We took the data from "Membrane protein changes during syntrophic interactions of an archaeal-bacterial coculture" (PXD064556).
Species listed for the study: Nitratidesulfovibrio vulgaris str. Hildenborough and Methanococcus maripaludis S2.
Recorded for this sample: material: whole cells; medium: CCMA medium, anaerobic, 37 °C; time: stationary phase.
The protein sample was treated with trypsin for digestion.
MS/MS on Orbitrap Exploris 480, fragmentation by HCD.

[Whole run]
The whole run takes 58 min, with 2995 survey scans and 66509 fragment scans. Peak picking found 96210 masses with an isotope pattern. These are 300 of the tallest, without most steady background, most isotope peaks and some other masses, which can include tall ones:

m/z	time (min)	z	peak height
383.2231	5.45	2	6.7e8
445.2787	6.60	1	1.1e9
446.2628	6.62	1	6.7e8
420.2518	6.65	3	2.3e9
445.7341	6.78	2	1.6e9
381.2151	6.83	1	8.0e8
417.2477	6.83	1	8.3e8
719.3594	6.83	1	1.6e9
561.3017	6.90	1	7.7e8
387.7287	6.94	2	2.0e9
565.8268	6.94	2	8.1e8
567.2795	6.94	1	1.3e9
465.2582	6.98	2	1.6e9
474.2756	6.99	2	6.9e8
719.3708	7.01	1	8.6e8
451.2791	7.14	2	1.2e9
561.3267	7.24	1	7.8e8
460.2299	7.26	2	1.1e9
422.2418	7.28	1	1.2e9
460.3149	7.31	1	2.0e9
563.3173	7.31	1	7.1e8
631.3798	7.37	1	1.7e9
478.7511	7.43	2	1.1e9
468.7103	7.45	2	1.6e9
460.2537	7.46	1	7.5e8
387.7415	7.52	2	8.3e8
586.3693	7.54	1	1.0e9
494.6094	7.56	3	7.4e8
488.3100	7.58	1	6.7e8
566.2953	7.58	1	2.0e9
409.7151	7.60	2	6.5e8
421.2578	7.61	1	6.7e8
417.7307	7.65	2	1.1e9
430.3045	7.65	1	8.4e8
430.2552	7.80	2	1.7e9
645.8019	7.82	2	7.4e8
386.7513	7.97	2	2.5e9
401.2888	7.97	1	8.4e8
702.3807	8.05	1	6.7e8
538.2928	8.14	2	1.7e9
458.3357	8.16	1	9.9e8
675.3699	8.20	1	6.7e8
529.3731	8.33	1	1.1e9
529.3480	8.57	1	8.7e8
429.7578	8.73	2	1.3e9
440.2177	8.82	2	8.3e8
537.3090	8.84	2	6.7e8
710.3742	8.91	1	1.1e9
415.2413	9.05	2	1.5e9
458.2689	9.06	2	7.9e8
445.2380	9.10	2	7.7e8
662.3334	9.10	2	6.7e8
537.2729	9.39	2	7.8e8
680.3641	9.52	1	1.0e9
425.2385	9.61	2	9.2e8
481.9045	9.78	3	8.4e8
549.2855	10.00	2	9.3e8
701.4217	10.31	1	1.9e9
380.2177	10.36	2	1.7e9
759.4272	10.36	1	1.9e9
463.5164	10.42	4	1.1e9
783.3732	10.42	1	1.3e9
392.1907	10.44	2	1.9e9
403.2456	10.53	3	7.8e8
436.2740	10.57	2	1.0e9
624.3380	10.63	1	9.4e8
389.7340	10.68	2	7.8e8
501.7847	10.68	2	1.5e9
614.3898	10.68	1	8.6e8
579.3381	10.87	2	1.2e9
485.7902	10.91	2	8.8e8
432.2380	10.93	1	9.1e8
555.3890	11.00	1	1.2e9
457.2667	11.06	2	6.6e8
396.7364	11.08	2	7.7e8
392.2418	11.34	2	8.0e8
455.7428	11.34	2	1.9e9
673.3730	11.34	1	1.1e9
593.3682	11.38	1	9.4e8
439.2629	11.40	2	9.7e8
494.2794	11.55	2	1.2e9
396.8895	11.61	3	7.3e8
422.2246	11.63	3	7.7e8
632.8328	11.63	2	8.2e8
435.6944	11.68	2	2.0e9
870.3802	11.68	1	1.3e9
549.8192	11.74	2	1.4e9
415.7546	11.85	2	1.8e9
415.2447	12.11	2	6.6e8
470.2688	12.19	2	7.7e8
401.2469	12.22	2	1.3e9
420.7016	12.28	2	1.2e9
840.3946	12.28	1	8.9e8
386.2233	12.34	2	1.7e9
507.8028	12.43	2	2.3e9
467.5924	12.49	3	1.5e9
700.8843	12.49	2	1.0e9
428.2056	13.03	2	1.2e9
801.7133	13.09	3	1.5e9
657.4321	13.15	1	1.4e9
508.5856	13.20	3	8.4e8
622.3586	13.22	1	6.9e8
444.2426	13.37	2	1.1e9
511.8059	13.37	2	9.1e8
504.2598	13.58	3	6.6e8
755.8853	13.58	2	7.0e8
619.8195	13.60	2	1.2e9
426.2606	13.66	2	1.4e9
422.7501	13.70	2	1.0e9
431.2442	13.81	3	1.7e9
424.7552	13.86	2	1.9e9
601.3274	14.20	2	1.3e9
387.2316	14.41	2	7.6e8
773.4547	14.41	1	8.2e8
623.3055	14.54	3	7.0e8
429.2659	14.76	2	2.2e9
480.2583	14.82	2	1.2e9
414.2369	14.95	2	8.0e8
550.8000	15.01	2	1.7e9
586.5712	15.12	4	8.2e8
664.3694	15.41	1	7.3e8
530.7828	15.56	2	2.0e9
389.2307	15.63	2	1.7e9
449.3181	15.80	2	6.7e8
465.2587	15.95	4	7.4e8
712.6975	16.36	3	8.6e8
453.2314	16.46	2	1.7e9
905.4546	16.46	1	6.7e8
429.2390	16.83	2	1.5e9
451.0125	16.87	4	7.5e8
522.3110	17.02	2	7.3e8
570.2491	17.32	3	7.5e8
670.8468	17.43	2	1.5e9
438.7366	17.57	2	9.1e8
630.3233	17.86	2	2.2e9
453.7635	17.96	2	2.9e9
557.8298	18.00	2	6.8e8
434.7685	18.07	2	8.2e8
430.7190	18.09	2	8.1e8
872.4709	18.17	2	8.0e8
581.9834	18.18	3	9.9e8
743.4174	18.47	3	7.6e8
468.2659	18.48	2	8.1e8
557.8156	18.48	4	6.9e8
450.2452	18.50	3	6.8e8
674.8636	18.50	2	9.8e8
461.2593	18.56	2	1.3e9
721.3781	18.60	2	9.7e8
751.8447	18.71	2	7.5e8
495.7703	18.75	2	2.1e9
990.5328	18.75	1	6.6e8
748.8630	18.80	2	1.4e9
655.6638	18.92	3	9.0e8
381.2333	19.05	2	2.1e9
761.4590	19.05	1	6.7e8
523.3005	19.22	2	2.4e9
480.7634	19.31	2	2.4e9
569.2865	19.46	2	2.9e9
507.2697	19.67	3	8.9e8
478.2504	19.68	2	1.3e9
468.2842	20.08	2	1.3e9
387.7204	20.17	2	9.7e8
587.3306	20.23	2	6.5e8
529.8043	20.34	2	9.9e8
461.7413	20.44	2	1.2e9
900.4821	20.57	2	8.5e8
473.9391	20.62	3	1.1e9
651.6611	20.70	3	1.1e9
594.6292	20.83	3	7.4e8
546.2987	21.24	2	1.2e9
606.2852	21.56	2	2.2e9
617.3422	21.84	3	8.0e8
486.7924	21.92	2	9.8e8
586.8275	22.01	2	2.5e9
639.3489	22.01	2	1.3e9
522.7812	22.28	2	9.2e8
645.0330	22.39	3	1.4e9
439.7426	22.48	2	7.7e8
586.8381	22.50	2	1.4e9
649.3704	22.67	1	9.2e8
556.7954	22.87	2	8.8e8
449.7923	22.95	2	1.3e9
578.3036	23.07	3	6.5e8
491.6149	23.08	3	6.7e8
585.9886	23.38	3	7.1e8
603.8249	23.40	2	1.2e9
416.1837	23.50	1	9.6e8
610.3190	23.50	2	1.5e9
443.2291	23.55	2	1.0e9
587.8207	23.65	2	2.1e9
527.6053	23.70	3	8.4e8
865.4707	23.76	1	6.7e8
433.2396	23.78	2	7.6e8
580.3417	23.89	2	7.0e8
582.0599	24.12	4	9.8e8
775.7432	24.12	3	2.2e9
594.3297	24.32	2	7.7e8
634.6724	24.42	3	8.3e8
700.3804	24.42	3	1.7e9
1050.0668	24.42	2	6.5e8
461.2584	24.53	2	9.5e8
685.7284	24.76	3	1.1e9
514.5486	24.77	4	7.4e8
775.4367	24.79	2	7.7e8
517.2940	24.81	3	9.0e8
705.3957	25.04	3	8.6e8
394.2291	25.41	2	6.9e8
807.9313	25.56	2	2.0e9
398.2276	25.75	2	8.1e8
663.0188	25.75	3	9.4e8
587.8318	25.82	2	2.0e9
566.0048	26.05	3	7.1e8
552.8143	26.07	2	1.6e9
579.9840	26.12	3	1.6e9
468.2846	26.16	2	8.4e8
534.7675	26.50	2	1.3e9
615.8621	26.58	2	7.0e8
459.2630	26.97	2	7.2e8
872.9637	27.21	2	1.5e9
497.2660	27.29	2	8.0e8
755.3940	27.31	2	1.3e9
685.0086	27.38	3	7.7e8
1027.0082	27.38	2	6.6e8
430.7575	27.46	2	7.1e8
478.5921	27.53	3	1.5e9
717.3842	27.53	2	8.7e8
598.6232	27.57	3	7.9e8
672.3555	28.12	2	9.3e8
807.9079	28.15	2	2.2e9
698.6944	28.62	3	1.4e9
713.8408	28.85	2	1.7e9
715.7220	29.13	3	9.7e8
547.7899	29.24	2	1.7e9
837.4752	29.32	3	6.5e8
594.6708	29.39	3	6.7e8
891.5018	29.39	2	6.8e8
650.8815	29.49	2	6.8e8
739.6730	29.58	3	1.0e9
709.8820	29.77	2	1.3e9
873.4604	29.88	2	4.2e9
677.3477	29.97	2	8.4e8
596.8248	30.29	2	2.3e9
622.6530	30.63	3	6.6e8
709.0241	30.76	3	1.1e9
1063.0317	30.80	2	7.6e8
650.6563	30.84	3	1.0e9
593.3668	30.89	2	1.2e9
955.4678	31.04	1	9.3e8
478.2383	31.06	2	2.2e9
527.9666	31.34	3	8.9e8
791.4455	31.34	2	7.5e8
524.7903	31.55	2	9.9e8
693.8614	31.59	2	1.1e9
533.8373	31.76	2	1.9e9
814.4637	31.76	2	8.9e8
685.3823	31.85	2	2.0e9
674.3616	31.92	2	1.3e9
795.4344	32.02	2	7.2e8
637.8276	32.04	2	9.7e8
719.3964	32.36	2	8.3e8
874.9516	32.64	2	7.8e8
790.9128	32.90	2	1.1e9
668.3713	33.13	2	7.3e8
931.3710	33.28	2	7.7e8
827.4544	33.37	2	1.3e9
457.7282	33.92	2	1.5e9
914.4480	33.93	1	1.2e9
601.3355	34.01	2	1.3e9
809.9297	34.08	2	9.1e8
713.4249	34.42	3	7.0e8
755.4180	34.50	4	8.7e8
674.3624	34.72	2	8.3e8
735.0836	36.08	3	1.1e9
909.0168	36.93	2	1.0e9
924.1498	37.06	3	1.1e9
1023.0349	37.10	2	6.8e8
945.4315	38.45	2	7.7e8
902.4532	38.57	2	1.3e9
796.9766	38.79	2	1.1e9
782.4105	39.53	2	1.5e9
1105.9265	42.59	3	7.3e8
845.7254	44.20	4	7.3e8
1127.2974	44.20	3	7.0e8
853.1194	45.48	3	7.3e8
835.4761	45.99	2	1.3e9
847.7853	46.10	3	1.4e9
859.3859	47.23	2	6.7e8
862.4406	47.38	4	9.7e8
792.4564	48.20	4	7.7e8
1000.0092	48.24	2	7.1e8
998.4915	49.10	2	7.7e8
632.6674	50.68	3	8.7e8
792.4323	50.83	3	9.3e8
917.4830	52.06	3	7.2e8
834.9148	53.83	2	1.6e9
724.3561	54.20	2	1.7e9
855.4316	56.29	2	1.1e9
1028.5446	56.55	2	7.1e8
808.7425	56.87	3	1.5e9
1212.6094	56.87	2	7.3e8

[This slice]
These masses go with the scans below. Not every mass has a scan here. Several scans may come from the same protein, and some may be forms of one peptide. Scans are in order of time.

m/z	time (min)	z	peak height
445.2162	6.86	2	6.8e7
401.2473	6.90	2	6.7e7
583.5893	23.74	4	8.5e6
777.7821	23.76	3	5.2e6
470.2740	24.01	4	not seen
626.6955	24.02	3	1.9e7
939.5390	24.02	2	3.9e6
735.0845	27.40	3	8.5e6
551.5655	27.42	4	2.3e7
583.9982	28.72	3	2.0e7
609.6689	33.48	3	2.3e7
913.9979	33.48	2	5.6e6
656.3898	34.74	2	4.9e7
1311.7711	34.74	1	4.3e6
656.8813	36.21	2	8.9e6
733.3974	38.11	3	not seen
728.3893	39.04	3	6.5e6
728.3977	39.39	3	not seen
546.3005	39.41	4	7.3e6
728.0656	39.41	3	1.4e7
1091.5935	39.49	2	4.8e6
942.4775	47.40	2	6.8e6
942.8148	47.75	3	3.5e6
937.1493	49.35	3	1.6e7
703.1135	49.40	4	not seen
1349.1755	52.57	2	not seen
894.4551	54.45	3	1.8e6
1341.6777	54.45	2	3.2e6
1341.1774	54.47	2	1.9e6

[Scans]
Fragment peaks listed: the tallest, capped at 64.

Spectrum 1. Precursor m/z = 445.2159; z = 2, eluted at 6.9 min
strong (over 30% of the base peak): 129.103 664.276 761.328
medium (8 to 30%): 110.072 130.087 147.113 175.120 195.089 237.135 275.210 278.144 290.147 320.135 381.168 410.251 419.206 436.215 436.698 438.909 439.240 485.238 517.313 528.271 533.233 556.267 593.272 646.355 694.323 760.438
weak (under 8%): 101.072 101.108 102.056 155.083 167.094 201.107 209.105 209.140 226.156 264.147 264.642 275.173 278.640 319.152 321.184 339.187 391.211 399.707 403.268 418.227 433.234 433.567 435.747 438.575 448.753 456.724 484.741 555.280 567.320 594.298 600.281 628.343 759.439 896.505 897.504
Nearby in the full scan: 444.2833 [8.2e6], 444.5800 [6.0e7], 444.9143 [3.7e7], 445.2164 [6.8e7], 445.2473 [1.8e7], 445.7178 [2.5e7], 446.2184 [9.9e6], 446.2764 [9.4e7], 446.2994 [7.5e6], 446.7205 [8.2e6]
Assignments:
175.120	y1
290.147	y2
533.233	y5
664.276	y6
761.328	y7
381.168	y7 2+
226.156	b2
600.281	b6
339.187	b3-H2O
101.108	a1
436.698	p-NH3 2+
Proposed peptide: KPMGADDR
How sure: confident
Source protein: Sirohydrochlorin cobaltochelatase (cbiX, P61819, Methanococcus maripaludis)
Probably co-isolated: QAHVHIENGAKK, 3+, precursor 444.58. Ions: y1 147.113, y2 275.210, y4 403.268, y5 517.313, y6 646.355, y7 759.439, y8 896.505

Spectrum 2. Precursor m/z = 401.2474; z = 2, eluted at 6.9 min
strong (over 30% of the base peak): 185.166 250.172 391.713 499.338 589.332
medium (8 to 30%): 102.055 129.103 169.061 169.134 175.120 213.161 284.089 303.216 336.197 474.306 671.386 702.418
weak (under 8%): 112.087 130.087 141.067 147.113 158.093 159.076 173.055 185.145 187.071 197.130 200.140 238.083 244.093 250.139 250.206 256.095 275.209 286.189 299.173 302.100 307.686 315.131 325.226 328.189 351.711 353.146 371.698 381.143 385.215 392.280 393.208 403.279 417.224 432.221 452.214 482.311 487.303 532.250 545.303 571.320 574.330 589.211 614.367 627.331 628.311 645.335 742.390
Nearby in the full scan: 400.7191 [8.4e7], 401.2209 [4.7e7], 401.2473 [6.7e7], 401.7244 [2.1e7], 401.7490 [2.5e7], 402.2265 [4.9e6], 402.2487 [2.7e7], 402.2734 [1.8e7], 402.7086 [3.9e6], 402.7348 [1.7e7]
Assignments:
147.113	y1
275.209	y2
474.306	y5
589.332	y6
702.418	y7
351.711	y7 2+
213.161	b2
328.189	b3
129.103	y1-H2O
130.087	y1-NH3
571.320	y6-H2O
185.166	a2
244.093	int(DAG)
315.131	int(DAGA)
Proposed peptide: VIDAGAKK
How sure: confident
Source protein: Sirohydrochlorin cobaltochelatase (cbiX, P61819, Methanococcus maripaludis)

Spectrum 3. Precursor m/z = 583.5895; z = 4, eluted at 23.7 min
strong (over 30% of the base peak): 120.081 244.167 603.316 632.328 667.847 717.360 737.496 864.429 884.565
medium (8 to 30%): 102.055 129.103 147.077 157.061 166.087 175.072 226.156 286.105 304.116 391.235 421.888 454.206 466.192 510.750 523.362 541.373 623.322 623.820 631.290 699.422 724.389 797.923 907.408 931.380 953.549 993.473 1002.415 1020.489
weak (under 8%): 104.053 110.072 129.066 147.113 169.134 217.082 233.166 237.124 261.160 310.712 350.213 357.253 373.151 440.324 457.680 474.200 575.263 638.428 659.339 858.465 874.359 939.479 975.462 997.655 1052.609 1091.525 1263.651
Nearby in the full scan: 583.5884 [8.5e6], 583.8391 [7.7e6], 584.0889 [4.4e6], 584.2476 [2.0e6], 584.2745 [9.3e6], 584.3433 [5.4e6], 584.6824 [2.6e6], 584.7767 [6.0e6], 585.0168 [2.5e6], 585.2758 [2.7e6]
Assignments:
147.113	y1
244.167	y2
357.253	y3
858.465	y7
1263.651	y11
632.328	y11 2+
421.888	y11 3+
667.847	y12 2+
724.389	y13 2+
797.923	y14 2+
440.324	b4
541.373	b5
638.428	b6
737.496	b7
884.565	b8
997.655	b9
129.103	y1-H2O
226.156	y2-H2O
623.322	y11-H2O 2+
623.820	y11-NH3 2+
659.339	y12-NH3 2+
523.362	b5-H2O
310.712	b6-H2O 2+
233.166	int(FL-CO)
261.160	int(FL)
102.055	immonium E
110.072	immonium H
120.081	immonium F
Proposed peptide: KVIVTPVFLAPGNHTERDIPK
How sure: confident
Source protein: Sirohydrochlorin cobaltochelatase (cbiX, P61819, Methanococcus maripaludis)
Probably co-isolated: SSEFNPDFPK, 2+, precursor 584.27. Ions: b2 175.072, b3 304.116, y3 391.235, y5 603.316, y6 717.360, y7 864.429, y8 993.473

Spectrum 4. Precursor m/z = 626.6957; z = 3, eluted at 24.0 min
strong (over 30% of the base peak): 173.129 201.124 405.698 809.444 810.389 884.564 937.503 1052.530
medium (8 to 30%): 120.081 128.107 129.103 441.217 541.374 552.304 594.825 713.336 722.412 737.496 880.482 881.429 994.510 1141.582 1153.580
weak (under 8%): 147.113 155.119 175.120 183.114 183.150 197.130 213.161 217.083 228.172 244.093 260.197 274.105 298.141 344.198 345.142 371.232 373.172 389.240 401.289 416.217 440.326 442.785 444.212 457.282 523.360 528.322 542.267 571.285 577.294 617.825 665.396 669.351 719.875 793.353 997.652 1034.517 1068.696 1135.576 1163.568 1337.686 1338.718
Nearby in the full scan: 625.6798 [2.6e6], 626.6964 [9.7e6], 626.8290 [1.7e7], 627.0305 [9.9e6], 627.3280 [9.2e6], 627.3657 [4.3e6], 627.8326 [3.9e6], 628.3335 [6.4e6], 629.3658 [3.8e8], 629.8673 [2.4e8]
Compared with scan 3, this peptide measures about 453.26 Da lighter. The peaks in common include scan 3's b4, b5, b7, b8 and b9. Shifted by that mass, divided by the ion's charge: scan 3's y11 to 810.389 (y7 here), y11 2+ to 405.698 (y7 2+ here), y12 2+ to 441.217 (y8 2+ here).
Assignments:
175.120	y1
542.267	y4
713.336	y6
810.389	y7
405.698	y7 2+
881.429	y8
441.217	y8 2+
994.510	y9
1141.582	y10
669.351	y12 2+
719.875	y13 2+
228.172	b2
440.326	b4
541.374	b5
737.496	b7
884.564	b8
442.785	b8 2+
997.652	b9
1068.696	b10
523.360	b5-H2O
197.130	int(PV)
213.161	int(VI)
344.198	int(PVF)
457.282	int(PVFL)
528.322	int(PVFLA)
120.081	immonium F
Proposed peptide: KVIVTPVFLAPGNHTER
How sure: confident
Source protein: Sirohydrochlorin cobaltochelatase (cbiX, P61819, Methanococcus maripaludis)
Probably co-isolated: VTDGASGLYELK, 2+, precursor 626.83. Ions: y1 147.113, b2 201.124, y2 260.197, b4 373.172, y3 389.240, b5 444.212, y4 552.304, y6 722.412, y7 809.444, y8 880.482, y9 937.503, y10 1052.530, y11 1153.580

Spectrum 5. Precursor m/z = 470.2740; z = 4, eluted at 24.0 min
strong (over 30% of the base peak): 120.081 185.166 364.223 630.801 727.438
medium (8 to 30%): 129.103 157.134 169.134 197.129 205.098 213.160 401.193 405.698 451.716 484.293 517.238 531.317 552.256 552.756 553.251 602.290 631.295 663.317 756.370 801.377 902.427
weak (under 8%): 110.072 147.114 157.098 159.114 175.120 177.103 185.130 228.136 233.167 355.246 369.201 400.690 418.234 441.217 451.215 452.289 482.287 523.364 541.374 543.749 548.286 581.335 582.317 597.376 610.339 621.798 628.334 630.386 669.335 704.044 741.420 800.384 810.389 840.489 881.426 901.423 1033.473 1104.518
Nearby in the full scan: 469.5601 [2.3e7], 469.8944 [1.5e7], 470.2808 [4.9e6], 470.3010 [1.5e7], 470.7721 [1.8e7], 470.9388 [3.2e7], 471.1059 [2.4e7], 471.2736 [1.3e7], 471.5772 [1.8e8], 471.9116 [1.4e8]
Same neutral mass as scan 4, at another charge and at about the same time. Shared peaks include that scan's b5, y1, y7, y7 2+, y8 and y8 2+.
Assignments:
175.120	y1
810.389	y7
405.698	y7 2+
881.426	y8
441.217	y8 2+
541.374	b5
523.364	b5-H2O
110.072	immonium H
120.081	immonium F
Proposed peptide: KVIVTPVFLAPGNHTER
How sure: probable
Source protein: Sirohydrochlorin cobaltochelatase (cbiX, P61819, Methanococcus maripaludis)
Probably co-isolated: VLPVLAAEK, 2+, precursor 470.30. Ions: y1 147.114, b2 213.160, y4 418.234, y5 531.317, y6 630.386, y7 727.438

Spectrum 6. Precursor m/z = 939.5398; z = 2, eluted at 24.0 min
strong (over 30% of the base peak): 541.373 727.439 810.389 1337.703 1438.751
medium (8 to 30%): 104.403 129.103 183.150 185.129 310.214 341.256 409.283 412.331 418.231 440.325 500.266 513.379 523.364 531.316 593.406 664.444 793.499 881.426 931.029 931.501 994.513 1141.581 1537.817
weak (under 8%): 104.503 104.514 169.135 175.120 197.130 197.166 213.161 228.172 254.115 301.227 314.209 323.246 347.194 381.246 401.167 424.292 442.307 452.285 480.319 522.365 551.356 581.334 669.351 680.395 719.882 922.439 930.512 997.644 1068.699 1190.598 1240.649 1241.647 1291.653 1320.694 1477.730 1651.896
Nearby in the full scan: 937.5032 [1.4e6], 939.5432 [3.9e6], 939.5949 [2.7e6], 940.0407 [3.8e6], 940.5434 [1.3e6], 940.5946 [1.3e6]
Same neutral mass as scan 4, in a different charge state and at about the same time. The peaks in common include scan 4's b9, y1, y7, y8, y9, y10, y12 2+ and y13 2+.
Assignments:
175.120	y1
810.389	y7
881.426	y8
994.513	y9
1141.581	y10
1240.649	y11
1337.703	y12
669.351	y12 2+
1438.751	y13
719.882	y13 2+
1537.817	y14
228.172	b2
341.256	b3
440.325	b4
541.373	b5
997.644	b9
323.246	b3-H2O
523.364	b5-H2O
412.331	a4
513.379	a5
931.029	p-NH3 2+
169.135	int(PV-CO)
185.129	int(LA)
197.130	int(PV)
213.161	int(VI)
314.209	int(IVT)
1241.647	y11 13C
Proposed peptide: KVIVTPVFLAPGNHTER
How sure: confident
Source protein: Sirohydrochlorin cobaltochelatase (cbiX, P61819, Methanococcus maripaludis)

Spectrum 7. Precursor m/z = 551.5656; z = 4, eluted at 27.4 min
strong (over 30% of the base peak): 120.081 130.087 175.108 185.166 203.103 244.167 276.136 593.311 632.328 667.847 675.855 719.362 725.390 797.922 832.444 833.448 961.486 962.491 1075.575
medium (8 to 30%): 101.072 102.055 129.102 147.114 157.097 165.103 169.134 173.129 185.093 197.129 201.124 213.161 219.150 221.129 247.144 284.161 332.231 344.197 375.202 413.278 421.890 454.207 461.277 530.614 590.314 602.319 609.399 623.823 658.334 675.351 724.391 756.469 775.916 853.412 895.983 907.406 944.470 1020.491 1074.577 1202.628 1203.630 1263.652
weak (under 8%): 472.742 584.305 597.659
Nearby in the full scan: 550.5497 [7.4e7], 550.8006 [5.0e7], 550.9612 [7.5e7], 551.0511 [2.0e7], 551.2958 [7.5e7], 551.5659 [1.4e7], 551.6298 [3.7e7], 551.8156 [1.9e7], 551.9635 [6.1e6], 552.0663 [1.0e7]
Compared with scan 3, the neutral mass is about 128.10 Da lighter. The peaks in common include that scan's y1, y2, y11, y11 2+, y11 3+, y12 2+, y13 2+ and y14 2+. Shifted by that mass: scan 3's b5 to 413.278 (b4 here), b7 to 609.399 (b6 here), b8 to 756.469 (b7 here).
Assignments:
147.114	y1
244.167	y2
1263.652	y11
632.328	y11 2+
421.890	y11 3+
667.847	y12 2+
724.391	y13 2+
797.922	y14 2+
895.983	y16 2+
597.659	y16 3+
213.161	b2
413.278	b4
609.399	b6
756.469	b7
129.102	y1-H2O
130.087	y1-NH3
185.166	a2
344.197	int(PVF)
102.055	immonium E
120.081	immonium F
Proposed peptide: VIVTPVFLAPGNHTERDIPK
How sure: probable
Source protein: Sirohydrochlorin cobaltochelatase (cbiX, P61819, Methanococcus maripaludis)
Probably co-isolated: TTVFQLEIEEEGKK, 3+, precursor 550.96. Ions: b2 203.103, y3 332.231, y4 461.277, y5 590.314, y6 719.362, y7 832.444, y8 961.486, y9 1074.577, y10 1202.628

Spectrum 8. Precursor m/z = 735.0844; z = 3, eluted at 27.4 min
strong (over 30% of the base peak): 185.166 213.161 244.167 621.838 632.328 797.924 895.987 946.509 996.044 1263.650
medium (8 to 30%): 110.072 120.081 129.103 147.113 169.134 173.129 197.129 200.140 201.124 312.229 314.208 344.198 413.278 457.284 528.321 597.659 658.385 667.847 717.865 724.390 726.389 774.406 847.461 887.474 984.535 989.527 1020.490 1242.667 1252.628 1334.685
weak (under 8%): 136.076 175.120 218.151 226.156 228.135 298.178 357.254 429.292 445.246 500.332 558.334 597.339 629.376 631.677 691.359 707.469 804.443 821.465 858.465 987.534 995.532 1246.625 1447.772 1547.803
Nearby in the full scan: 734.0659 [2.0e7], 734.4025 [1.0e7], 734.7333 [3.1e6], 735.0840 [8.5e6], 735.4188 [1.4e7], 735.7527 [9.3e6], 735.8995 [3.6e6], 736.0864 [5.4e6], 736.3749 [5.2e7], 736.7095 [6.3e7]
Same neutral mass as scan 7, at another charge and at about the same time. The peaks in common include that scan's y1, y2, y11, y11 2+, y12 2+, y13 2+, y14 2+ and y16 2+.
Assignments:
147.113	y1
244.167	y2
357.254	y3
858.465	y7
995.532	y8
1263.650	y11
632.328	y11 2+
1334.685	y12
667.847	y12 2+
1447.772	y13
724.390	y13 2+
797.924	y14 2+
847.461	y15 2+
895.987	y16 2+
946.509	y17 2+
996.044	y18 2+
213.161	b2
312.229	b3
413.278	b4
129.103	y1-H2O
226.156	y2-H2O
1246.625	y11-NH3
887.474	y16-NH3 2+
987.534	y18-NH3 2+
185.166	a2
169.134	int(PV-CO)
173.129	int(VT-CO)
197.129	int(PV)
201.124	int(VT)
298.178	int(VTP)
314.208	int(IVT)
344.198	int(PVF)
445.246	int(TPVF)
457.284	int(PVFL)
528.321	int(PVFLA)
110.072	immonium H
120.081	immonium F
Proposed peptide: VIVTPVFLAPGNHTERDIPK
How sure: confident
Source protein: Sirohydrochlorin cobaltochelatase (cbiX, P61819, Methanococcus maripaludis)

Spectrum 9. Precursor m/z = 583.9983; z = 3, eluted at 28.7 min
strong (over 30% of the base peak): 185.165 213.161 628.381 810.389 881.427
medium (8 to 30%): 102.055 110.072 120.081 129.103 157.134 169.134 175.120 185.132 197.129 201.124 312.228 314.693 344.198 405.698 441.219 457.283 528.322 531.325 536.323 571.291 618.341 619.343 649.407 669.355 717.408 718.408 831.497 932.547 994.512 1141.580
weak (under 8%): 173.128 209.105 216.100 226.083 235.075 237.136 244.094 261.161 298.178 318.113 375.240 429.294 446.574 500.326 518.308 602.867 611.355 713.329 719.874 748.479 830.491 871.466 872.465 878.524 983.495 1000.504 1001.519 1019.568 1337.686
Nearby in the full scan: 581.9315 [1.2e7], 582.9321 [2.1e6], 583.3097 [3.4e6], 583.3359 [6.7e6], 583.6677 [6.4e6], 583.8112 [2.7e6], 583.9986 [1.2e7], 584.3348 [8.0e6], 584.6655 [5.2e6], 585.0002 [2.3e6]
Compared with scan 6, this peptide measures about 128.09 Da lighter. Shared peaks include scan 6's y1, y7, y8, y9, y10, y12, y12 2+ and y13 2+. Moved by the same mass: that scan's b3 to 213.161 (b2 here), b4 to 312.228 (b3 here).
Assignments:
175.120	y1
713.329	y6
810.389	y7
405.698	y7 2+
881.427	y8
441.219	y8 2+
994.512	y9
1141.580	y10
571.291	y10 2+
1337.686	y12
669.355	y12 2+
719.874	y13 2+
213.161	b2
312.228	b3
185.165	a2
169.134	int(PV-CO)
173.128	int(VT-CO)
197.129	int(PV)
201.124	int(VT)
261.161	int(FL)
298.178	int(VTP)
344.198	int(PVF)
457.283	int(PVFL)
528.322	int(PVFLA)
102.055	immonium E
110.072	immonium H
120.081	immonium F
Proposed peptide: VIVTPVFLAPGNHTER
How sure: confident
Source protein: Sirohydrochlorin cobaltochelatase (cbiX, P61819, Methanococcus maripaludis)

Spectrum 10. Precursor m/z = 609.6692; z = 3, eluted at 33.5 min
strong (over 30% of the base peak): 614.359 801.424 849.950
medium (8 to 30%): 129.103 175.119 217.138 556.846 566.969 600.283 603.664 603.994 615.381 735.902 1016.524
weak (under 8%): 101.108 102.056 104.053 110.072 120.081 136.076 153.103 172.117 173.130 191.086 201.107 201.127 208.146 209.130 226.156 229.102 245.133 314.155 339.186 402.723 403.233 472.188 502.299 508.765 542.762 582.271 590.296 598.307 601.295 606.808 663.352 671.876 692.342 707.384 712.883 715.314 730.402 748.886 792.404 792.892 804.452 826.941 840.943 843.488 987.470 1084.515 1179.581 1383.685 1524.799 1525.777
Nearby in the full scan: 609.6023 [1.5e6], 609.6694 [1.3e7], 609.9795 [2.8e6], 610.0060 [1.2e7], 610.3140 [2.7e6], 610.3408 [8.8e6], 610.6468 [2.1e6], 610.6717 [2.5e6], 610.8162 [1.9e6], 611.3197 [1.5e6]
Relative to scan 1, the neutral mass is about 937.57 Da heavier. Shared peaks include scan 1's b2, b6 and y1. Shifted by that mass, divided by the ion's charge: that scan's y7 2+ to 849.950 (y15 2+ here).
Assignments:
175.119	y1
403.233	y3
502.299	y4
615.381	y5
843.488	y7
556.846	y9 2+
614.359	y10 2+
671.876	y11 2+
707.384	y12 2+
735.902	y13 2+
801.424	y14 2+
849.950	y15 2+
566.969	y15 3+
226.156	b2
600.283	b6
715.314	b7
606.808	b11 2+
663.352	b12 2+
712.883	b13 2+
826.941	b15 2+
840.943	y15-H2O 2+
208.146	b2-H2O
209.130	b2-NH3
339.186	b3-H2O
582.271	b6-H2O
101.108	a1
603.664	p-H2O 3+
603.994	p-NH3 3+
201.107	int(PM-CO)
229.102	int(PM)
472.188	int(PMGAD)
104.053	immonium M
Proposed peptide: KPMGADDRIIDIVLDR
How sure: confident
Source protein: Sirohydrochlorin cobaltochelatase (cbiX, P61819, Methanococcus maripaludis)

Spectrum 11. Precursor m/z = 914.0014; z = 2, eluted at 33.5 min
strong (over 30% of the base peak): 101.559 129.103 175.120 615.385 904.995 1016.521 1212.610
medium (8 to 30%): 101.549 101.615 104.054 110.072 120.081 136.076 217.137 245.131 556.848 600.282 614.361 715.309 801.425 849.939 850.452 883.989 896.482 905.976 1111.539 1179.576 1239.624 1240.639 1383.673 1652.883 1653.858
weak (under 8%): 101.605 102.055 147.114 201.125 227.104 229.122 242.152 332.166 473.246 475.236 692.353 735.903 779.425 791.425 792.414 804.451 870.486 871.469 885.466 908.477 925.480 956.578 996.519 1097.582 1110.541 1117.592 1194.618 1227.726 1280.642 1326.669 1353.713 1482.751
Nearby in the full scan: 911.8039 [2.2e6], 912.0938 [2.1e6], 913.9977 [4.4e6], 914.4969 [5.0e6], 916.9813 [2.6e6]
Same neutral mass as scan 10, at another charge and at about the same time. Shared peaks include that scan's b7, y1, y5, y9 2+, y10 2+, y13 2+, y14 2+ and y15 2+.
Assignments:
175.120	y1
615.385	y5
956.578	y8
556.848	y9 2+
1227.726	y10
614.361	y10 2+
735.903	y13 2+
801.425	y14 2+
849.939	y15 2+
600.282	b6
715.309	b7
1097.582	b10
1212.610	b11
1652.883	b15
792.414	y14-H2O 2+
904.995	p-H2O 2+
104.054	immonium M
Proposed peptide: KPMGADDRIIDIVLDR
How sure: confident
Source protein: Sirohydrochlorin cobaltochelatase (cbiX, P61819, Methanococcus maripaludis)

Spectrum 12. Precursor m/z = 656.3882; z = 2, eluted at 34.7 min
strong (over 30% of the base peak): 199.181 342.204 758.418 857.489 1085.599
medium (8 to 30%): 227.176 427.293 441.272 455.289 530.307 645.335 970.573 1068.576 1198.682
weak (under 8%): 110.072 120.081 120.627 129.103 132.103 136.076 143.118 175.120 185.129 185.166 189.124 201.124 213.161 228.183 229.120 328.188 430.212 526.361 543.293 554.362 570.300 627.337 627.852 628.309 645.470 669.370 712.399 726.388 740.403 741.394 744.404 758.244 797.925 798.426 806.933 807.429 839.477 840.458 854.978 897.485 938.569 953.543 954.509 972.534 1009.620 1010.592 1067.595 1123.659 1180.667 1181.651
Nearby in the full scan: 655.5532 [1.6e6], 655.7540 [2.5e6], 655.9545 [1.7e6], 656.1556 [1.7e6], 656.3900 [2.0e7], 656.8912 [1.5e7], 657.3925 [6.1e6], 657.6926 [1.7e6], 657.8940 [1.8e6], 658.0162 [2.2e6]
Assignments:
132.103	y1
189.124	y2
530.307	y5
645.335	y6
758.418	y7
857.489	y8
970.573	y9
1085.599	y10
1198.682	y11
227.176	b2
342.204	b3
455.289	b4
554.362	b5
938.569	b8
1123.659	b10
1180.667	b11
628.309	y6-NH3
740.403	y7-H2O
741.394	y7-NH3
839.477	y8-H2O
840.458	y8-NH3
953.543	y9-NH3
1067.595	y10-H2O
1068.576	y10-NH3
1181.651	y11-NH3
199.181	a2
427.293	a4
526.361	a5
185.166	int(IV-CO)
201.124	int(ID-CO)
213.161	int(IV)
229.120	int(ID)
328.188	int(DIV)
441.272	int(IDIV)
Proposed peptide: IIDIVLDRANGL
How sure: confident
Source protein: Sirohydrochlorin cobaltochelatase (cbiX, P61819, Methanococcus maripaludis)

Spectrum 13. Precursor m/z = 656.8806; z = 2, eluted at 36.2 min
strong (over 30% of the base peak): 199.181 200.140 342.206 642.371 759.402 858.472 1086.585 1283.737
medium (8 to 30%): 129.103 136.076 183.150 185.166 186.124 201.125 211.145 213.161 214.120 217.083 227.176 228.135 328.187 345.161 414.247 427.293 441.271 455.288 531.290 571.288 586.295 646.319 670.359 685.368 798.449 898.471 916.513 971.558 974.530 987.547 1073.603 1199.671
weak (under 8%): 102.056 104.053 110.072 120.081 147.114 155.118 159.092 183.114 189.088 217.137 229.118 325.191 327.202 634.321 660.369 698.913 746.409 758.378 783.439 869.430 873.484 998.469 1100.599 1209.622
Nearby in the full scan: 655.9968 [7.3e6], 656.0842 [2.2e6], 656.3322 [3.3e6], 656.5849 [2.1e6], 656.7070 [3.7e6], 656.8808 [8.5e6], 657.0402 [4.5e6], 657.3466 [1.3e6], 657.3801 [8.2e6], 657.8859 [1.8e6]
Compared with scan 12, this peptide measures about 0.98 Da heavier. Shared peaks include scan 12's b2, b3 and b4. Shifted by that mass: that scan's y5 to 531.290, y6 to 646.319, y7 to 759.402, y8 to 858.472, y9 to 971.558.
Assignments:
531.290	y5
646.319	y6
759.402	y7
858.472	y8
971.558	y9
1086.585	y10
1199.671	y11
227.176	b2
342.206	b3
455.288	b4
199.181	a2
427.293	a4
185.166	int(IV-CO)
201.125	int(ID-CO)
213.161	int(IV)
229.118	int(ID)
328.187	int(DIV)
441.271	int(IDIV)
Proposed peptide: IIDIVLDRAN(deam)GL
How sure: probable
Source protein: Sirohydrochlorin cobaltochelatase (cbiX, P61819, Methanococcus maripaludis)

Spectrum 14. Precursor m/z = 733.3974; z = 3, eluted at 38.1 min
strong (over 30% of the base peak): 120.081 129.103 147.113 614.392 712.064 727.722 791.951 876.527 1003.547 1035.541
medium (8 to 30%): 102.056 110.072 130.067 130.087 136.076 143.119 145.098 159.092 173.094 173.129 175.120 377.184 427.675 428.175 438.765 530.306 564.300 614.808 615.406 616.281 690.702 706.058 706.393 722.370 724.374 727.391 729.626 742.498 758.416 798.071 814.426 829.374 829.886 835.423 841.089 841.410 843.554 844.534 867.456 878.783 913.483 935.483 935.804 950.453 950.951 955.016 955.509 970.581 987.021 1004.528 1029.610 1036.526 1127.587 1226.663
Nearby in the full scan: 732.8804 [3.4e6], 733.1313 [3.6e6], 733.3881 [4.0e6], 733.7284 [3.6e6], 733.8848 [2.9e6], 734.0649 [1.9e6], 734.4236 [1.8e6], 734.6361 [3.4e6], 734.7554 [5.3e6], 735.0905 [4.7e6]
Compared with scan 12, the neutral mass is about 886.41 Da heavier. The peaks in common include scan 12's y5, y7 and y9.
Assignments:
530.306	y5
758.416	y7
970.581	y9
791.951	y14 2+
913.483	y17 2+
987.021	y18 2+
1035.541	y19 2+
616.281	b6
614.808	b11 2+
955.016	y18-CH4SO 2+
1003.547	y19-CH4SO 2+
712.064	p-CH4SO 3+
727.391	p-H2O 3+
727.722	p-NH3 3+
955.509	y18-CH4SO 2+ 13C
Proposed peptide: KPM(ox)GADDRIIDIVLDRANGL
How sure: probable
Source protein: Sirohydrochlorin cobaltochelatase (cbiX, P61819, Methanococcus maripaludis)

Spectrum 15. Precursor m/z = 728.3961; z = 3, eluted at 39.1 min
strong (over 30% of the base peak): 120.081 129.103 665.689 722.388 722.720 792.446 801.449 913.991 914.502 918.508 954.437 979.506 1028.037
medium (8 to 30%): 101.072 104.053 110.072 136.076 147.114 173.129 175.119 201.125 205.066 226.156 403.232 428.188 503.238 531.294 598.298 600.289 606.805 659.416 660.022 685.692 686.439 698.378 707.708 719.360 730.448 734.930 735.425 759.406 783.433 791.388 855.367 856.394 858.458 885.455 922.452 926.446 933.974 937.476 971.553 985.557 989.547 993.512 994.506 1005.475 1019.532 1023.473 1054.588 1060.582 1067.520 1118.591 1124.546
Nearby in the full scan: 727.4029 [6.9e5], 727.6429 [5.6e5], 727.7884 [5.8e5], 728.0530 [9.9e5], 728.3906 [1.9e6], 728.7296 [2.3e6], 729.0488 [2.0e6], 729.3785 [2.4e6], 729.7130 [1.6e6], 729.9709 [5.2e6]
Compared with scan 13, this peptide measures about 870.42 Da heavier. Shared peaks include that scan's y5, y7, y8 and y9.
Assignments:
531.294	y5
759.406	y7
858.458	y8
971.553	y9
734.930	y13 2+
792.446	y14 2+
913.991	y17 2+
979.506	y18 2+
1028.037	y19 2+
685.692	y19 3+
226.156	b2
600.289	b6
606.805	b11 2+
783.433	y14-H2O 2+
1019.532	y19-NH3 2+
598.298	b11-NH3 2+
722.388	p-H2O 3+
722.720	p-NH3 3+
104.053	immonium M
735.425	y13 2+ 13C
Proposed peptide: KPMGADDRIIDIVLDRAN(deam)GL
How sure: probable
Source protein: Sirohydrochlorin cobaltochelatase (cbiX, P61819, Methanococcus maripaludis)

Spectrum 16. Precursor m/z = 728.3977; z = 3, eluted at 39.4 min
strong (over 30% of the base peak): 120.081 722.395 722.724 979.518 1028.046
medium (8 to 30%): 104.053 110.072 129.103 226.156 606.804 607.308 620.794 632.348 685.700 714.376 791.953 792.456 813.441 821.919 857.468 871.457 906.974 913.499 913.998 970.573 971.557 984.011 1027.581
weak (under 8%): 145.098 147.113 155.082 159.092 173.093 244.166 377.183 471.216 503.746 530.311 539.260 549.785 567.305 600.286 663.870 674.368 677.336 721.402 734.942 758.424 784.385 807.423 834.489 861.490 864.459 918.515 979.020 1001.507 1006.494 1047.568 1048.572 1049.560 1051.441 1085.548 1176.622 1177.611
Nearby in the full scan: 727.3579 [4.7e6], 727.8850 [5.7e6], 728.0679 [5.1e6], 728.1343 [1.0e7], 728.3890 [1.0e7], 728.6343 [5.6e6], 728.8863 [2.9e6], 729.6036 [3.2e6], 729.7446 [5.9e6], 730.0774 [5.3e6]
Assignments: none
Proposed peptide: none found

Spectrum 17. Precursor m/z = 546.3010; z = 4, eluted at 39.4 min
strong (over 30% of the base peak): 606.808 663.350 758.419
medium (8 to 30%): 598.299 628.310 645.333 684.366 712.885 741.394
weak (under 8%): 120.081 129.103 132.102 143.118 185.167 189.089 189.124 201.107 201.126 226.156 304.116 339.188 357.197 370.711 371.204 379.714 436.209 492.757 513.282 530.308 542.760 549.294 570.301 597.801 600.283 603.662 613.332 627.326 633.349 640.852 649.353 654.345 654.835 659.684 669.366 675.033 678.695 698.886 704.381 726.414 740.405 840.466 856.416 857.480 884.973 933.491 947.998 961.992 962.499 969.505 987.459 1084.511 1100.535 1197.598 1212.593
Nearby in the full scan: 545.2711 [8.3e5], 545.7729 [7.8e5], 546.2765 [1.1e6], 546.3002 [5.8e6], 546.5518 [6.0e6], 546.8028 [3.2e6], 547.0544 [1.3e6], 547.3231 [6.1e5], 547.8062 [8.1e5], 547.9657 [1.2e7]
Compared with scan 15, the neutral mass is about 0.99 Da lighter. The peaks in common include scan 15's b2, b6 and b11 2+. Moved by the same mass: that scan's y5 to 530.308, y7 to 758.419, y8 to 857.480.
Assignments:
132.102	y1
189.124	y2
530.308	y5
645.333	y6
758.419	y7
379.714	y7 2+
857.480	y8
226.156	b2
357.197	b3
600.283	b6
436.209	b8 2+
492.757	b9 2+
549.294	b10 2+
606.808	b11 2+
663.350	b12 2+
712.885	b13 2+
513.282	b14 3+
603.662	b16 3+
684.366	b19 3+
627.326	y6-H2O
628.310	y6-NH3
740.405	y7-H2O
741.394	y7-NH3
370.711	y7-H2O 2+
371.204	y7-NH3 2+
840.466	y8-NH3
339.188	b3-H2O
597.801	b11-H2O 2+
598.299	b11-NH3 2+
654.345	b12-H2O 2+
654.835	b12-NH3 2+
Proposed peptide: KPMGADDRIIDIVLDRANGL
How sure: confident
Source protein: Sirohydrochlorin cobaltochelatase (cbiX, P61819, Methanococcus maripaludis)

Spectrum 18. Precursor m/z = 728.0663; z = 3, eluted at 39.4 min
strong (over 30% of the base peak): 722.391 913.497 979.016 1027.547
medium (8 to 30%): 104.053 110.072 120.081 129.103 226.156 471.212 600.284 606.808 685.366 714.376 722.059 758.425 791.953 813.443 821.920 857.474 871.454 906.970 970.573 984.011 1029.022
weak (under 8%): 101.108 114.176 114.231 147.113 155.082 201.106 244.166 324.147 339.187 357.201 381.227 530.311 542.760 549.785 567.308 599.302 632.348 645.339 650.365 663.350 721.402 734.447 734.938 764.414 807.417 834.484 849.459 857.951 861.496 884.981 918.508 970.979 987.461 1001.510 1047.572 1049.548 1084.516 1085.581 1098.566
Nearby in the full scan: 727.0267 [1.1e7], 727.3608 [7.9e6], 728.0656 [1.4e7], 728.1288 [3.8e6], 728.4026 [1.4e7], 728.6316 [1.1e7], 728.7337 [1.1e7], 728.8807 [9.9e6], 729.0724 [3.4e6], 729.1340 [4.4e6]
Same neutral mass as scan 17, in a different charge state and at about the same time. Shared peaks include that scan's b3, b6, b11 2+, b12 2+, y5, y6, y7 and y8.
Assignments:
530.311	y5
645.339	y6
758.425	y7
857.474	y8
970.573	y9
1085.581	y10
734.447	y13 2+
791.953	y14 2+
849.459	y15 2+
884.981	y16 2+
913.497	y17 2+
979.016	y18 2+
1027.547	y19 2+
685.366	y19 3+
226.156	b2
357.201	b3
600.284	b6
606.808	b11 2+
663.350	b12 2+
339.187	b3-H2O
101.108	a1
722.059	p-H2O 3+
722.391	p-NH3 3+
104.053	immonium M
Proposed peptide: KPMGADDRIIDIVLDRANGL
How sure: confident
Source protein: Sirohydrochlorin cobaltochelatase (cbiX, P61819, Methanococcus maripaludis)
Probably co-isolated: KLGQQLDLFAFHEDVAPGMVFWHPK, 4+, precursor 728.38. Ions: y1 147.113, y2 244.166, y3 381.227, y4 567.308, y5 714.376, y6 813.443, y8 1001.510, y9 1098.566

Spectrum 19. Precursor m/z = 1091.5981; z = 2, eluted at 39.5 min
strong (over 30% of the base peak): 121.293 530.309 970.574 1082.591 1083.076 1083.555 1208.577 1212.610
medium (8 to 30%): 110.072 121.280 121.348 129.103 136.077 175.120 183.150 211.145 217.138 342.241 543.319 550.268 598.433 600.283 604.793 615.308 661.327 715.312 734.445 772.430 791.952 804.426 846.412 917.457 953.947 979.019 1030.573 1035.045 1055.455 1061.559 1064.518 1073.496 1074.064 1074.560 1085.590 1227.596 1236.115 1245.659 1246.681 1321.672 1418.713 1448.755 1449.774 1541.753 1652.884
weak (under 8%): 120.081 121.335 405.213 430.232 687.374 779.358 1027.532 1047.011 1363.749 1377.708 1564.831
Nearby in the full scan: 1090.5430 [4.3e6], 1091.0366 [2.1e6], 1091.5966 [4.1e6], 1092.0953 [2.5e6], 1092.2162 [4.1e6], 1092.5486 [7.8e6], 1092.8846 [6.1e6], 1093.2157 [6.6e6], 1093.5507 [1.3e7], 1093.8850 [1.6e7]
The same neutral mass as scan 18, in a different charge state and at about the same time. Recurring here: that scan's b6, y5, y9, y10, y13 2+, y14 2+, y18 2+ and y19 2+.
Assignments:
530.309	y5
970.574	y9
1085.590	y10
734.445	y13 2+
791.952	y14 2+
979.019	y18 2+
1027.532	y19 2+
600.283	b6
715.312	b7
1212.610	b11
1652.884	b15
1082.591	p-H2O 2+
1083.076	p-NH3 2+
Proposed peptide: KPMGADDRIIDIVLDRANGL
How sure: probable
Source protein: Sirohydrochlorin cobaltochelatase (cbiX, P61819, Methanococcus maripaludis)
Probably co-isolated: YIQFADSMYFAPAQPYDR, 2+, precursor 1092.00. Ions: y1 175.120, b3 405.213, y4 550.268, y7 846.412, y8 917.457, y9 1064.518

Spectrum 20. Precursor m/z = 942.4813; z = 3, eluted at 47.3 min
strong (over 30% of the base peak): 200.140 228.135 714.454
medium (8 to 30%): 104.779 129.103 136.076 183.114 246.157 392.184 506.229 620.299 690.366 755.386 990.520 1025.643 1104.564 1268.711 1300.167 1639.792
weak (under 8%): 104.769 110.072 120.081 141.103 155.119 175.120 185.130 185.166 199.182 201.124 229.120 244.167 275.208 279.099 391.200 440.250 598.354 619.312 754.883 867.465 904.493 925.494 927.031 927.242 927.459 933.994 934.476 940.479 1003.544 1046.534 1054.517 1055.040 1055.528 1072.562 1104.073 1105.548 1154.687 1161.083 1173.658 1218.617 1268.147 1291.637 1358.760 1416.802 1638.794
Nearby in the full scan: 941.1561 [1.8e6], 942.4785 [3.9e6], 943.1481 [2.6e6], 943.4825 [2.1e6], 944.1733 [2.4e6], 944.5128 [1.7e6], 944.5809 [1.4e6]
Assignments:
275.208	y2
714.454	y6
1025.643	y9
1154.687	y10
1268.711	y11
940.479	y16 2+
1054.517	y18 2+
1104.073	y19 2+
228.135	b2
391.200	b3
506.229	b4
619.312	b5
129.103	y1-H2O
200.140	a2
201.124	int(DI-CO)
229.120	int(DI)
279.099	int(YD)
392.184	int(IYD)
440.250	int(TIPQ)
120.081	immonium F
136.076	immonium Y
Proposed peptide: NIYDIVEVGMM(ox)EFNEPTIPQTIKK
How sure: possible
Could also be: NIYDIVEVGM(ox)MEFNEPTIPQTIKK - possible
Localization is not certain.
Source protein: Sirohydrochlorin cobaltochelatase (cbiX, P61819, Methanococcus maripaludis)

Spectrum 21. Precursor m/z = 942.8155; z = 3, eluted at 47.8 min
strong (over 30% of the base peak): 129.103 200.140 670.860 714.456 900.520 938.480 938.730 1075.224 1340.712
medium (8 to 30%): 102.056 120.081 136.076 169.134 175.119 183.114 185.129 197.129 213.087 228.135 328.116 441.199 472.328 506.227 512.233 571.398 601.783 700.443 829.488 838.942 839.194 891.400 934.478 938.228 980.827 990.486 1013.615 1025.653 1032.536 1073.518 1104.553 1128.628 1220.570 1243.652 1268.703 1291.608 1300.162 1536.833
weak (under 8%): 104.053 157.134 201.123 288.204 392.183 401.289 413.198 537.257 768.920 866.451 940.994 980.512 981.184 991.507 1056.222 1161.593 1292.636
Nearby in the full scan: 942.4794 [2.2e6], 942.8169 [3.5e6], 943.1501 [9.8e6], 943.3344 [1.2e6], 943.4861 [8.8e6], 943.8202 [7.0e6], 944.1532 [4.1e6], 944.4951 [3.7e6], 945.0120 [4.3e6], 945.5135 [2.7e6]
Assignments:
714.456	y6
228.135	b2
506.227	b4
129.103	y1-H2O
200.140	a2
102.056	immonium E
104.053	immonium M
120.081	immonium F
136.076	immonium Y
Proposed peptide: NIYDIVEVGM(ox)MEFNEPTIPQTIKK isolated at M+1
How sure: possible
Source protein: Sirohydrochlorin cobaltochelatase (cbiX, P61819, Methanococcus maripaludis), if the peptide is right

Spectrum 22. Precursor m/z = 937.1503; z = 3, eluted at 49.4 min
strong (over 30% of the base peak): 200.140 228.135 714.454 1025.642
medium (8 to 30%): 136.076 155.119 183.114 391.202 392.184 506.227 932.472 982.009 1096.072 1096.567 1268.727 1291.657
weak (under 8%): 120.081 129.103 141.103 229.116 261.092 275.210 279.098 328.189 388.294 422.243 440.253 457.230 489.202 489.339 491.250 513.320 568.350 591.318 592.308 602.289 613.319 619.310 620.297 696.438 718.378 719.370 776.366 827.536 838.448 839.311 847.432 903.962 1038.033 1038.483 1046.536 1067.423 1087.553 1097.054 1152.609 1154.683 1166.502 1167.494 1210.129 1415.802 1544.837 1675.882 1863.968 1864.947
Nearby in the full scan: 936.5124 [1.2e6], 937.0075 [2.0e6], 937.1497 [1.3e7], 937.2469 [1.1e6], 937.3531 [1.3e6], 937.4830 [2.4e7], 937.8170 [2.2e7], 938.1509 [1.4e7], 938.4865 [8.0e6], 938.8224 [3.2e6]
Assignments:
275.210	y2
388.294	y3
489.339	y4
714.454	y6
827.536	y7
1025.642	y9
513.320	y9 2+
1154.683	y10
1268.727	y11
1415.802	y12
1544.837	y13
1675.882	y14
838.448	y14 2+
903.962	y15 2+
1863.968	y16
932.472	y16 2+
982.009	y17 2+
1046.536	y18 2+
1096.072	y19 2+
1152.609	y20 2+
1210.129	y21 2+
1291.657	y22 2+
228.135	b2
391.202	b3
506.227	b4
619.310	b5
718.378	b6
847.432	b7
129.103	y1-H2O
696.438	y6-H2O
1038.033	y18-NH3 2+
1087.553	y19-NH3 2+
489.202	b4-NH3
602.289	b5-NH3
200.140	a2
591.318	a5
261.092	int(ME)
279.098	int(YD)
328.189	int(DIV)
392.184	int(IYD)
440.253	int(TIPQ)
457.230	int(DIVE)
491.250	int(YDIV)
568.350	int(PQTIK)
120.081	immonium F
136.076	immonium Y
1096.567	y19 2+ 13C
Proposed peptide: NIYDIVEVGMMEFNEPTIPQTIKK
How sure: confident
Source protein: Sirohydrochlorin cobaltochelatase (cbiX, P61819, Methanococcus maripaludis)

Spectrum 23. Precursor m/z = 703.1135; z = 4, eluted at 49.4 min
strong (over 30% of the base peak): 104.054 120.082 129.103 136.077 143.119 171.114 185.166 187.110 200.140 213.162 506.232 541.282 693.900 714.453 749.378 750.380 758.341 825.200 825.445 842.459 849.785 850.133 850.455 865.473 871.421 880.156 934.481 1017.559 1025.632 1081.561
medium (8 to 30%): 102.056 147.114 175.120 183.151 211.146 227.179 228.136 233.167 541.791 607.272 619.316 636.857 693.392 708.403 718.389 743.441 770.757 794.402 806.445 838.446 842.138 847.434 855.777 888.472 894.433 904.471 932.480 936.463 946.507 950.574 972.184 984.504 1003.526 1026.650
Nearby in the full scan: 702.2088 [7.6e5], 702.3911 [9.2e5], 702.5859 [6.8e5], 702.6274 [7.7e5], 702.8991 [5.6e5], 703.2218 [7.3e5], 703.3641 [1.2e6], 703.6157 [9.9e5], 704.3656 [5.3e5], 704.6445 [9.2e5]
The same neutral mass as scan 22, at another charge and at about the same time. The peaks in common include that scan's b4, b5, b6, b7, y6, y9, y14 2+ and y16 2+.
Assignments:
147.114	y1
714.453	y6
1025.632	y9
708.403	y12 2+
838.446	y14 2+
932.480	y16 2+
228.136	b2
506.232	b4
619.316	b5
718.389	b6
847.434	b7
946.507	b8
1003.526	b9
129.103	y1-H2O
200.140	a2
102.056	immonium E
104.054	immonium M
120.082	immonium F
136.077	immonium Y
Proposed peptide: NIYDIVEVGMMEFNEPTIPQTIKK
How sure: confident
Source protein: Sirohydrochlorin cobaltochelatase (cbiX, P61819, Methanococcus maripaludis)

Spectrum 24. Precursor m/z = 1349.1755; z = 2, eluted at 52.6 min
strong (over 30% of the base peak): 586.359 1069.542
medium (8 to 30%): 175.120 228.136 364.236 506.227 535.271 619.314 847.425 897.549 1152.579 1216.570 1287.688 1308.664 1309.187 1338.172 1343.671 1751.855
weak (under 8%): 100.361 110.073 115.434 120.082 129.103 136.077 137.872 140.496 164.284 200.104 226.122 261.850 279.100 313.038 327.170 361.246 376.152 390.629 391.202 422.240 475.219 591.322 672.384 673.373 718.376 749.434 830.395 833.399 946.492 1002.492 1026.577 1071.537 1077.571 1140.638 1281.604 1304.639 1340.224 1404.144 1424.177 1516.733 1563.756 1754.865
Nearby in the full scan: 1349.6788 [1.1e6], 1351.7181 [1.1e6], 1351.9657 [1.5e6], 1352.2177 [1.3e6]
Relative to scan 23, the neutral mass is about 112.09 Da lighter. The peaks in common include that scan's b2, b4, b5, b6, b7 and b8.
Assignments:
361.246	y3
586.359	y5
897.549	y8
1026.577	y9
1140.638	y10
1287.688	y11
1563.756	y13
1751.855	y15
228.136	b2
391.202	b3
506.227	b4
619.314	b5
718.376	b6
847.425	b7
946.492	b8
1281.604	b11
129.103	y1-H2O
830.395	b7-NH3
226.122	int(PQ)
279.100	int(YD)
327.170	int(PQT)
120.082	immonium F
136.077	immonium Y
Proposed peptide: NIYDIVEVGMM(ox)EFNEPTIPQTIK
How sure: likely
Could also be: NIYDIVEVGM(ox)MEFNEPTIPQTIK - unlikely
Localization is not certain.
Source protein: Sirohydrochlorin cobaltochelatase (cbiX, P61819, Methanococcus maripaludis)

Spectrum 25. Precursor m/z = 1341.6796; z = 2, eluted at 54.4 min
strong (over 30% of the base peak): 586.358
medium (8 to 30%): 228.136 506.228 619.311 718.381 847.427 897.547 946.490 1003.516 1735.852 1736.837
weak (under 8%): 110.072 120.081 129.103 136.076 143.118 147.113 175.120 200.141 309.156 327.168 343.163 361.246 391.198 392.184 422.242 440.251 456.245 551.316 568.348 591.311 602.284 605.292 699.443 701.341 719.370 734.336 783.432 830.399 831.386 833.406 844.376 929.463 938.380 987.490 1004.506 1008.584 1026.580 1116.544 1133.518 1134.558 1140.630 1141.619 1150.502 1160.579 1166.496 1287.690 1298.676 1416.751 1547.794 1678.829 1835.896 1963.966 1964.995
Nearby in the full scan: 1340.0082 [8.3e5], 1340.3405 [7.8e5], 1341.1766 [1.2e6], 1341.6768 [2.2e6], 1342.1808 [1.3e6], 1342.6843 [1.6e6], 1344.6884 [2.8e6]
Assignments:
147.113	y1
361.246	y3
586.358	y5
699.443	y6
897.547	y8
1026.580	y9
1140.630	y10
1287.690	y11
1416.751	y12
1547.794	y13
1678.829	y14
1735.852	y15
1963.966	y17
228.136	b2
391.198	b3
506.228	b4
619.311	b5
718.381	b6
847.427	b7
946.490	b8
1003.516	b9
1134.558	b10
129.103	y1-H2O
568.348	y5-H2O
1008.584	y9-H2O
602.284	b5-NH3
830.399	b7-NH3
929.463	b8-NH3
1116.544	b10-H2O
200.141	a2
309.156	int(PQT-H2O)
327.168	int(PQT)
392.184	int(IYD)
440.251	int(TIPQ)
120.081	immonium F
136.076	immonium Y
Proposed peptide: NIYDIVEVGMMEFNEPTIPQTIK isolated at M+1
How sure: probable
Source protein: Sirohydrochlorin cobaltochelatase (cbiX, P61819, Methanococcus maripaludis)

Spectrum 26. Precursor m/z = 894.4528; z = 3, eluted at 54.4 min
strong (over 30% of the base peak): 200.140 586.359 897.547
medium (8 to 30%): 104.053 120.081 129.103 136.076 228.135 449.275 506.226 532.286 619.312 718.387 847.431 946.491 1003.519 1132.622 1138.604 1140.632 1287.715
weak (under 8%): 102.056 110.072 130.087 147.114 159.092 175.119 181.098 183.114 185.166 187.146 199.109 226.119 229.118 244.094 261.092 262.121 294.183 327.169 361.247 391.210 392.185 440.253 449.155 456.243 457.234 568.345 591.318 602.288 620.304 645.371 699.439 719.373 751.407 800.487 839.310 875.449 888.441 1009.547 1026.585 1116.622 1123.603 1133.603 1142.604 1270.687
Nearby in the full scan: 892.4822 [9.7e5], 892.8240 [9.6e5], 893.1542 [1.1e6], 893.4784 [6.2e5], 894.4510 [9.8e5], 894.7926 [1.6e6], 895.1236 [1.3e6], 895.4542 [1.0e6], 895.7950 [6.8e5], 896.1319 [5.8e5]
Relative to scan 23, the neutral mass is about 128.09 Da lighter. Recurring here: that scan's b2, b4, b5, b6, b7, b8, b9 and y1. Shifted by that mass: that scan's y6 to 586.359 (y5 here), y9 to 897.547 (y8 here).
Assignments:
147.114	y1
361.247	y3
586.359	y5
699.439	y6
800.487	y7
897.547	y8
449.275	y8 2+
1026.585	y9
1140.632	y10
1287.715	y11
228.135	b2
506.226	b4
619.312	b5
718.387	b6
847.431	b7
946.491	b8
1003.519	b9
129.103	y1-H2O
130.087	y1-NH3
568.345	y5-H2O
1009.547	y9-NH3
1123.603	y10-NH3
1270.687	y11-NH3
602.288	b5-NH3
200.140	a2
591.318	a5
888.441	p-H2O 3+
181.098	int(PT-H2O)
199.109	int(PT)
226.119	int(PQ)
229.118	int(DI)
244.094	int(NE)
261.092	int(ME)
262.121	int(FN)
327.169	int(PQT)
392.185	int(IYD)
440.253	int(TIPQ)
449.155	int(GMME)
457.234	int(DIVE)
102.056	immonium E
104.053	immonium M
120.081	immonium F
136.076	immonium Y
Proposed peptide: NIYDIVEVGMMEFNEPTIPQTIK
How sure: confident
Source protein: Sirohydrochlorin cobaltochelatase (cbiX, P61819, Methanococcus maripaludis)

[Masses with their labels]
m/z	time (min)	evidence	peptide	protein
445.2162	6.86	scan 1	KPMGADDR	cbiX
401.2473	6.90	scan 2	VIDAGAKK	cbiX
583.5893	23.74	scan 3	KVIVTPVFLAPGNHTERDIPK	cbiX
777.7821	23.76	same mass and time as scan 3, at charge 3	KVIVTPVFLAPGNHTERDIPK	cbiX
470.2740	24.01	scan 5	KVIVTPVFLAPGNHTER	cbiX
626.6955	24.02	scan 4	KVIVTPVFLAPGNHTER	cbiX
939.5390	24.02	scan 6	KVIVTPVFLAPGNHTER	cbiX
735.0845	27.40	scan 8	VIVTPVFLAPGNHTERDIPK	cbiX
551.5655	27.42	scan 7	VIVTPVFLAPGNHTERDIPK	cbiX
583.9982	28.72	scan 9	VIVTPVFLAPGNHTER	cbiX
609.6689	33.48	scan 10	KPMGADDRIIDIVLDR	cbiX
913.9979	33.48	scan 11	KPMGADDRIIDIVLDR	cbiX
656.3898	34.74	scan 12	IIDIVLDRANGL	cbiX
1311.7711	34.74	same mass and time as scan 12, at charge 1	IIDIVLDRANGL	cbiX
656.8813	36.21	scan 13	IIDIVLDRAN(deam)GL	cbiX
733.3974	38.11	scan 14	KPM(ox)GADDRIIDIVLDRANGL	cbiX
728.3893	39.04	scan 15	KPMGADDRIIDIVLDRAN(deam)GL	cbiX
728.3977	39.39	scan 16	no label	-
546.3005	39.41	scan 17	KPMGADDRIIDIVLDRANGL	cbiX
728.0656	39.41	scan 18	KPMGADDRIIDIVLDRANGL	cbiX
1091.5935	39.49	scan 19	KPMGADDRIIDIVLDRANGL	cbiX
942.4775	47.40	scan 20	NIYDIVEVGMM(ox)EFNEPTIPQTIKK (site uncertain)	cbiX
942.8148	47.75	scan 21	NIYDIVEVGM(ox)MEFNEPTIPQTIKK isolated at M+1 (uncertain)	cbiX, if the peptide is right
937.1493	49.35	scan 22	NIYDIVEVGMMEFNEPTIPQTIKK	cbiX
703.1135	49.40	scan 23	NIYDIVEVGMMEFNEPTIPQTIKK	cbiX
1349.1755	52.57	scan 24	NIYDIVEVGMM(ox)EFNEPTIPQTIK (site uncertain)	cbiX
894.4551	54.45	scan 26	NIYDIVEVGMMEFNEPTIPQTIK	cbiX
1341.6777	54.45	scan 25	NIYDIVEVGMMEFNEPTIPQTIK isolated at M+1	cbiX
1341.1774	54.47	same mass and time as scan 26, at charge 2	NIYDIVEVGMMEFNEPTIPQTIK	cbiX

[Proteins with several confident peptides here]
- Scans 1, 2, 3, 4, 5, 6, 7, 8, 9, 10, 11, 12, 13, 14, 15, 17, 18, 19, 20, 22, 23, 24, 25 and 26: 11 peptides of Sirohydrochlorin cobaltochelatase (cbiX, P61819, Methanococcus maripaludis). These scans cover residues 31-82 and 125-144 of its 144 residues. Scan 21 may belong here too.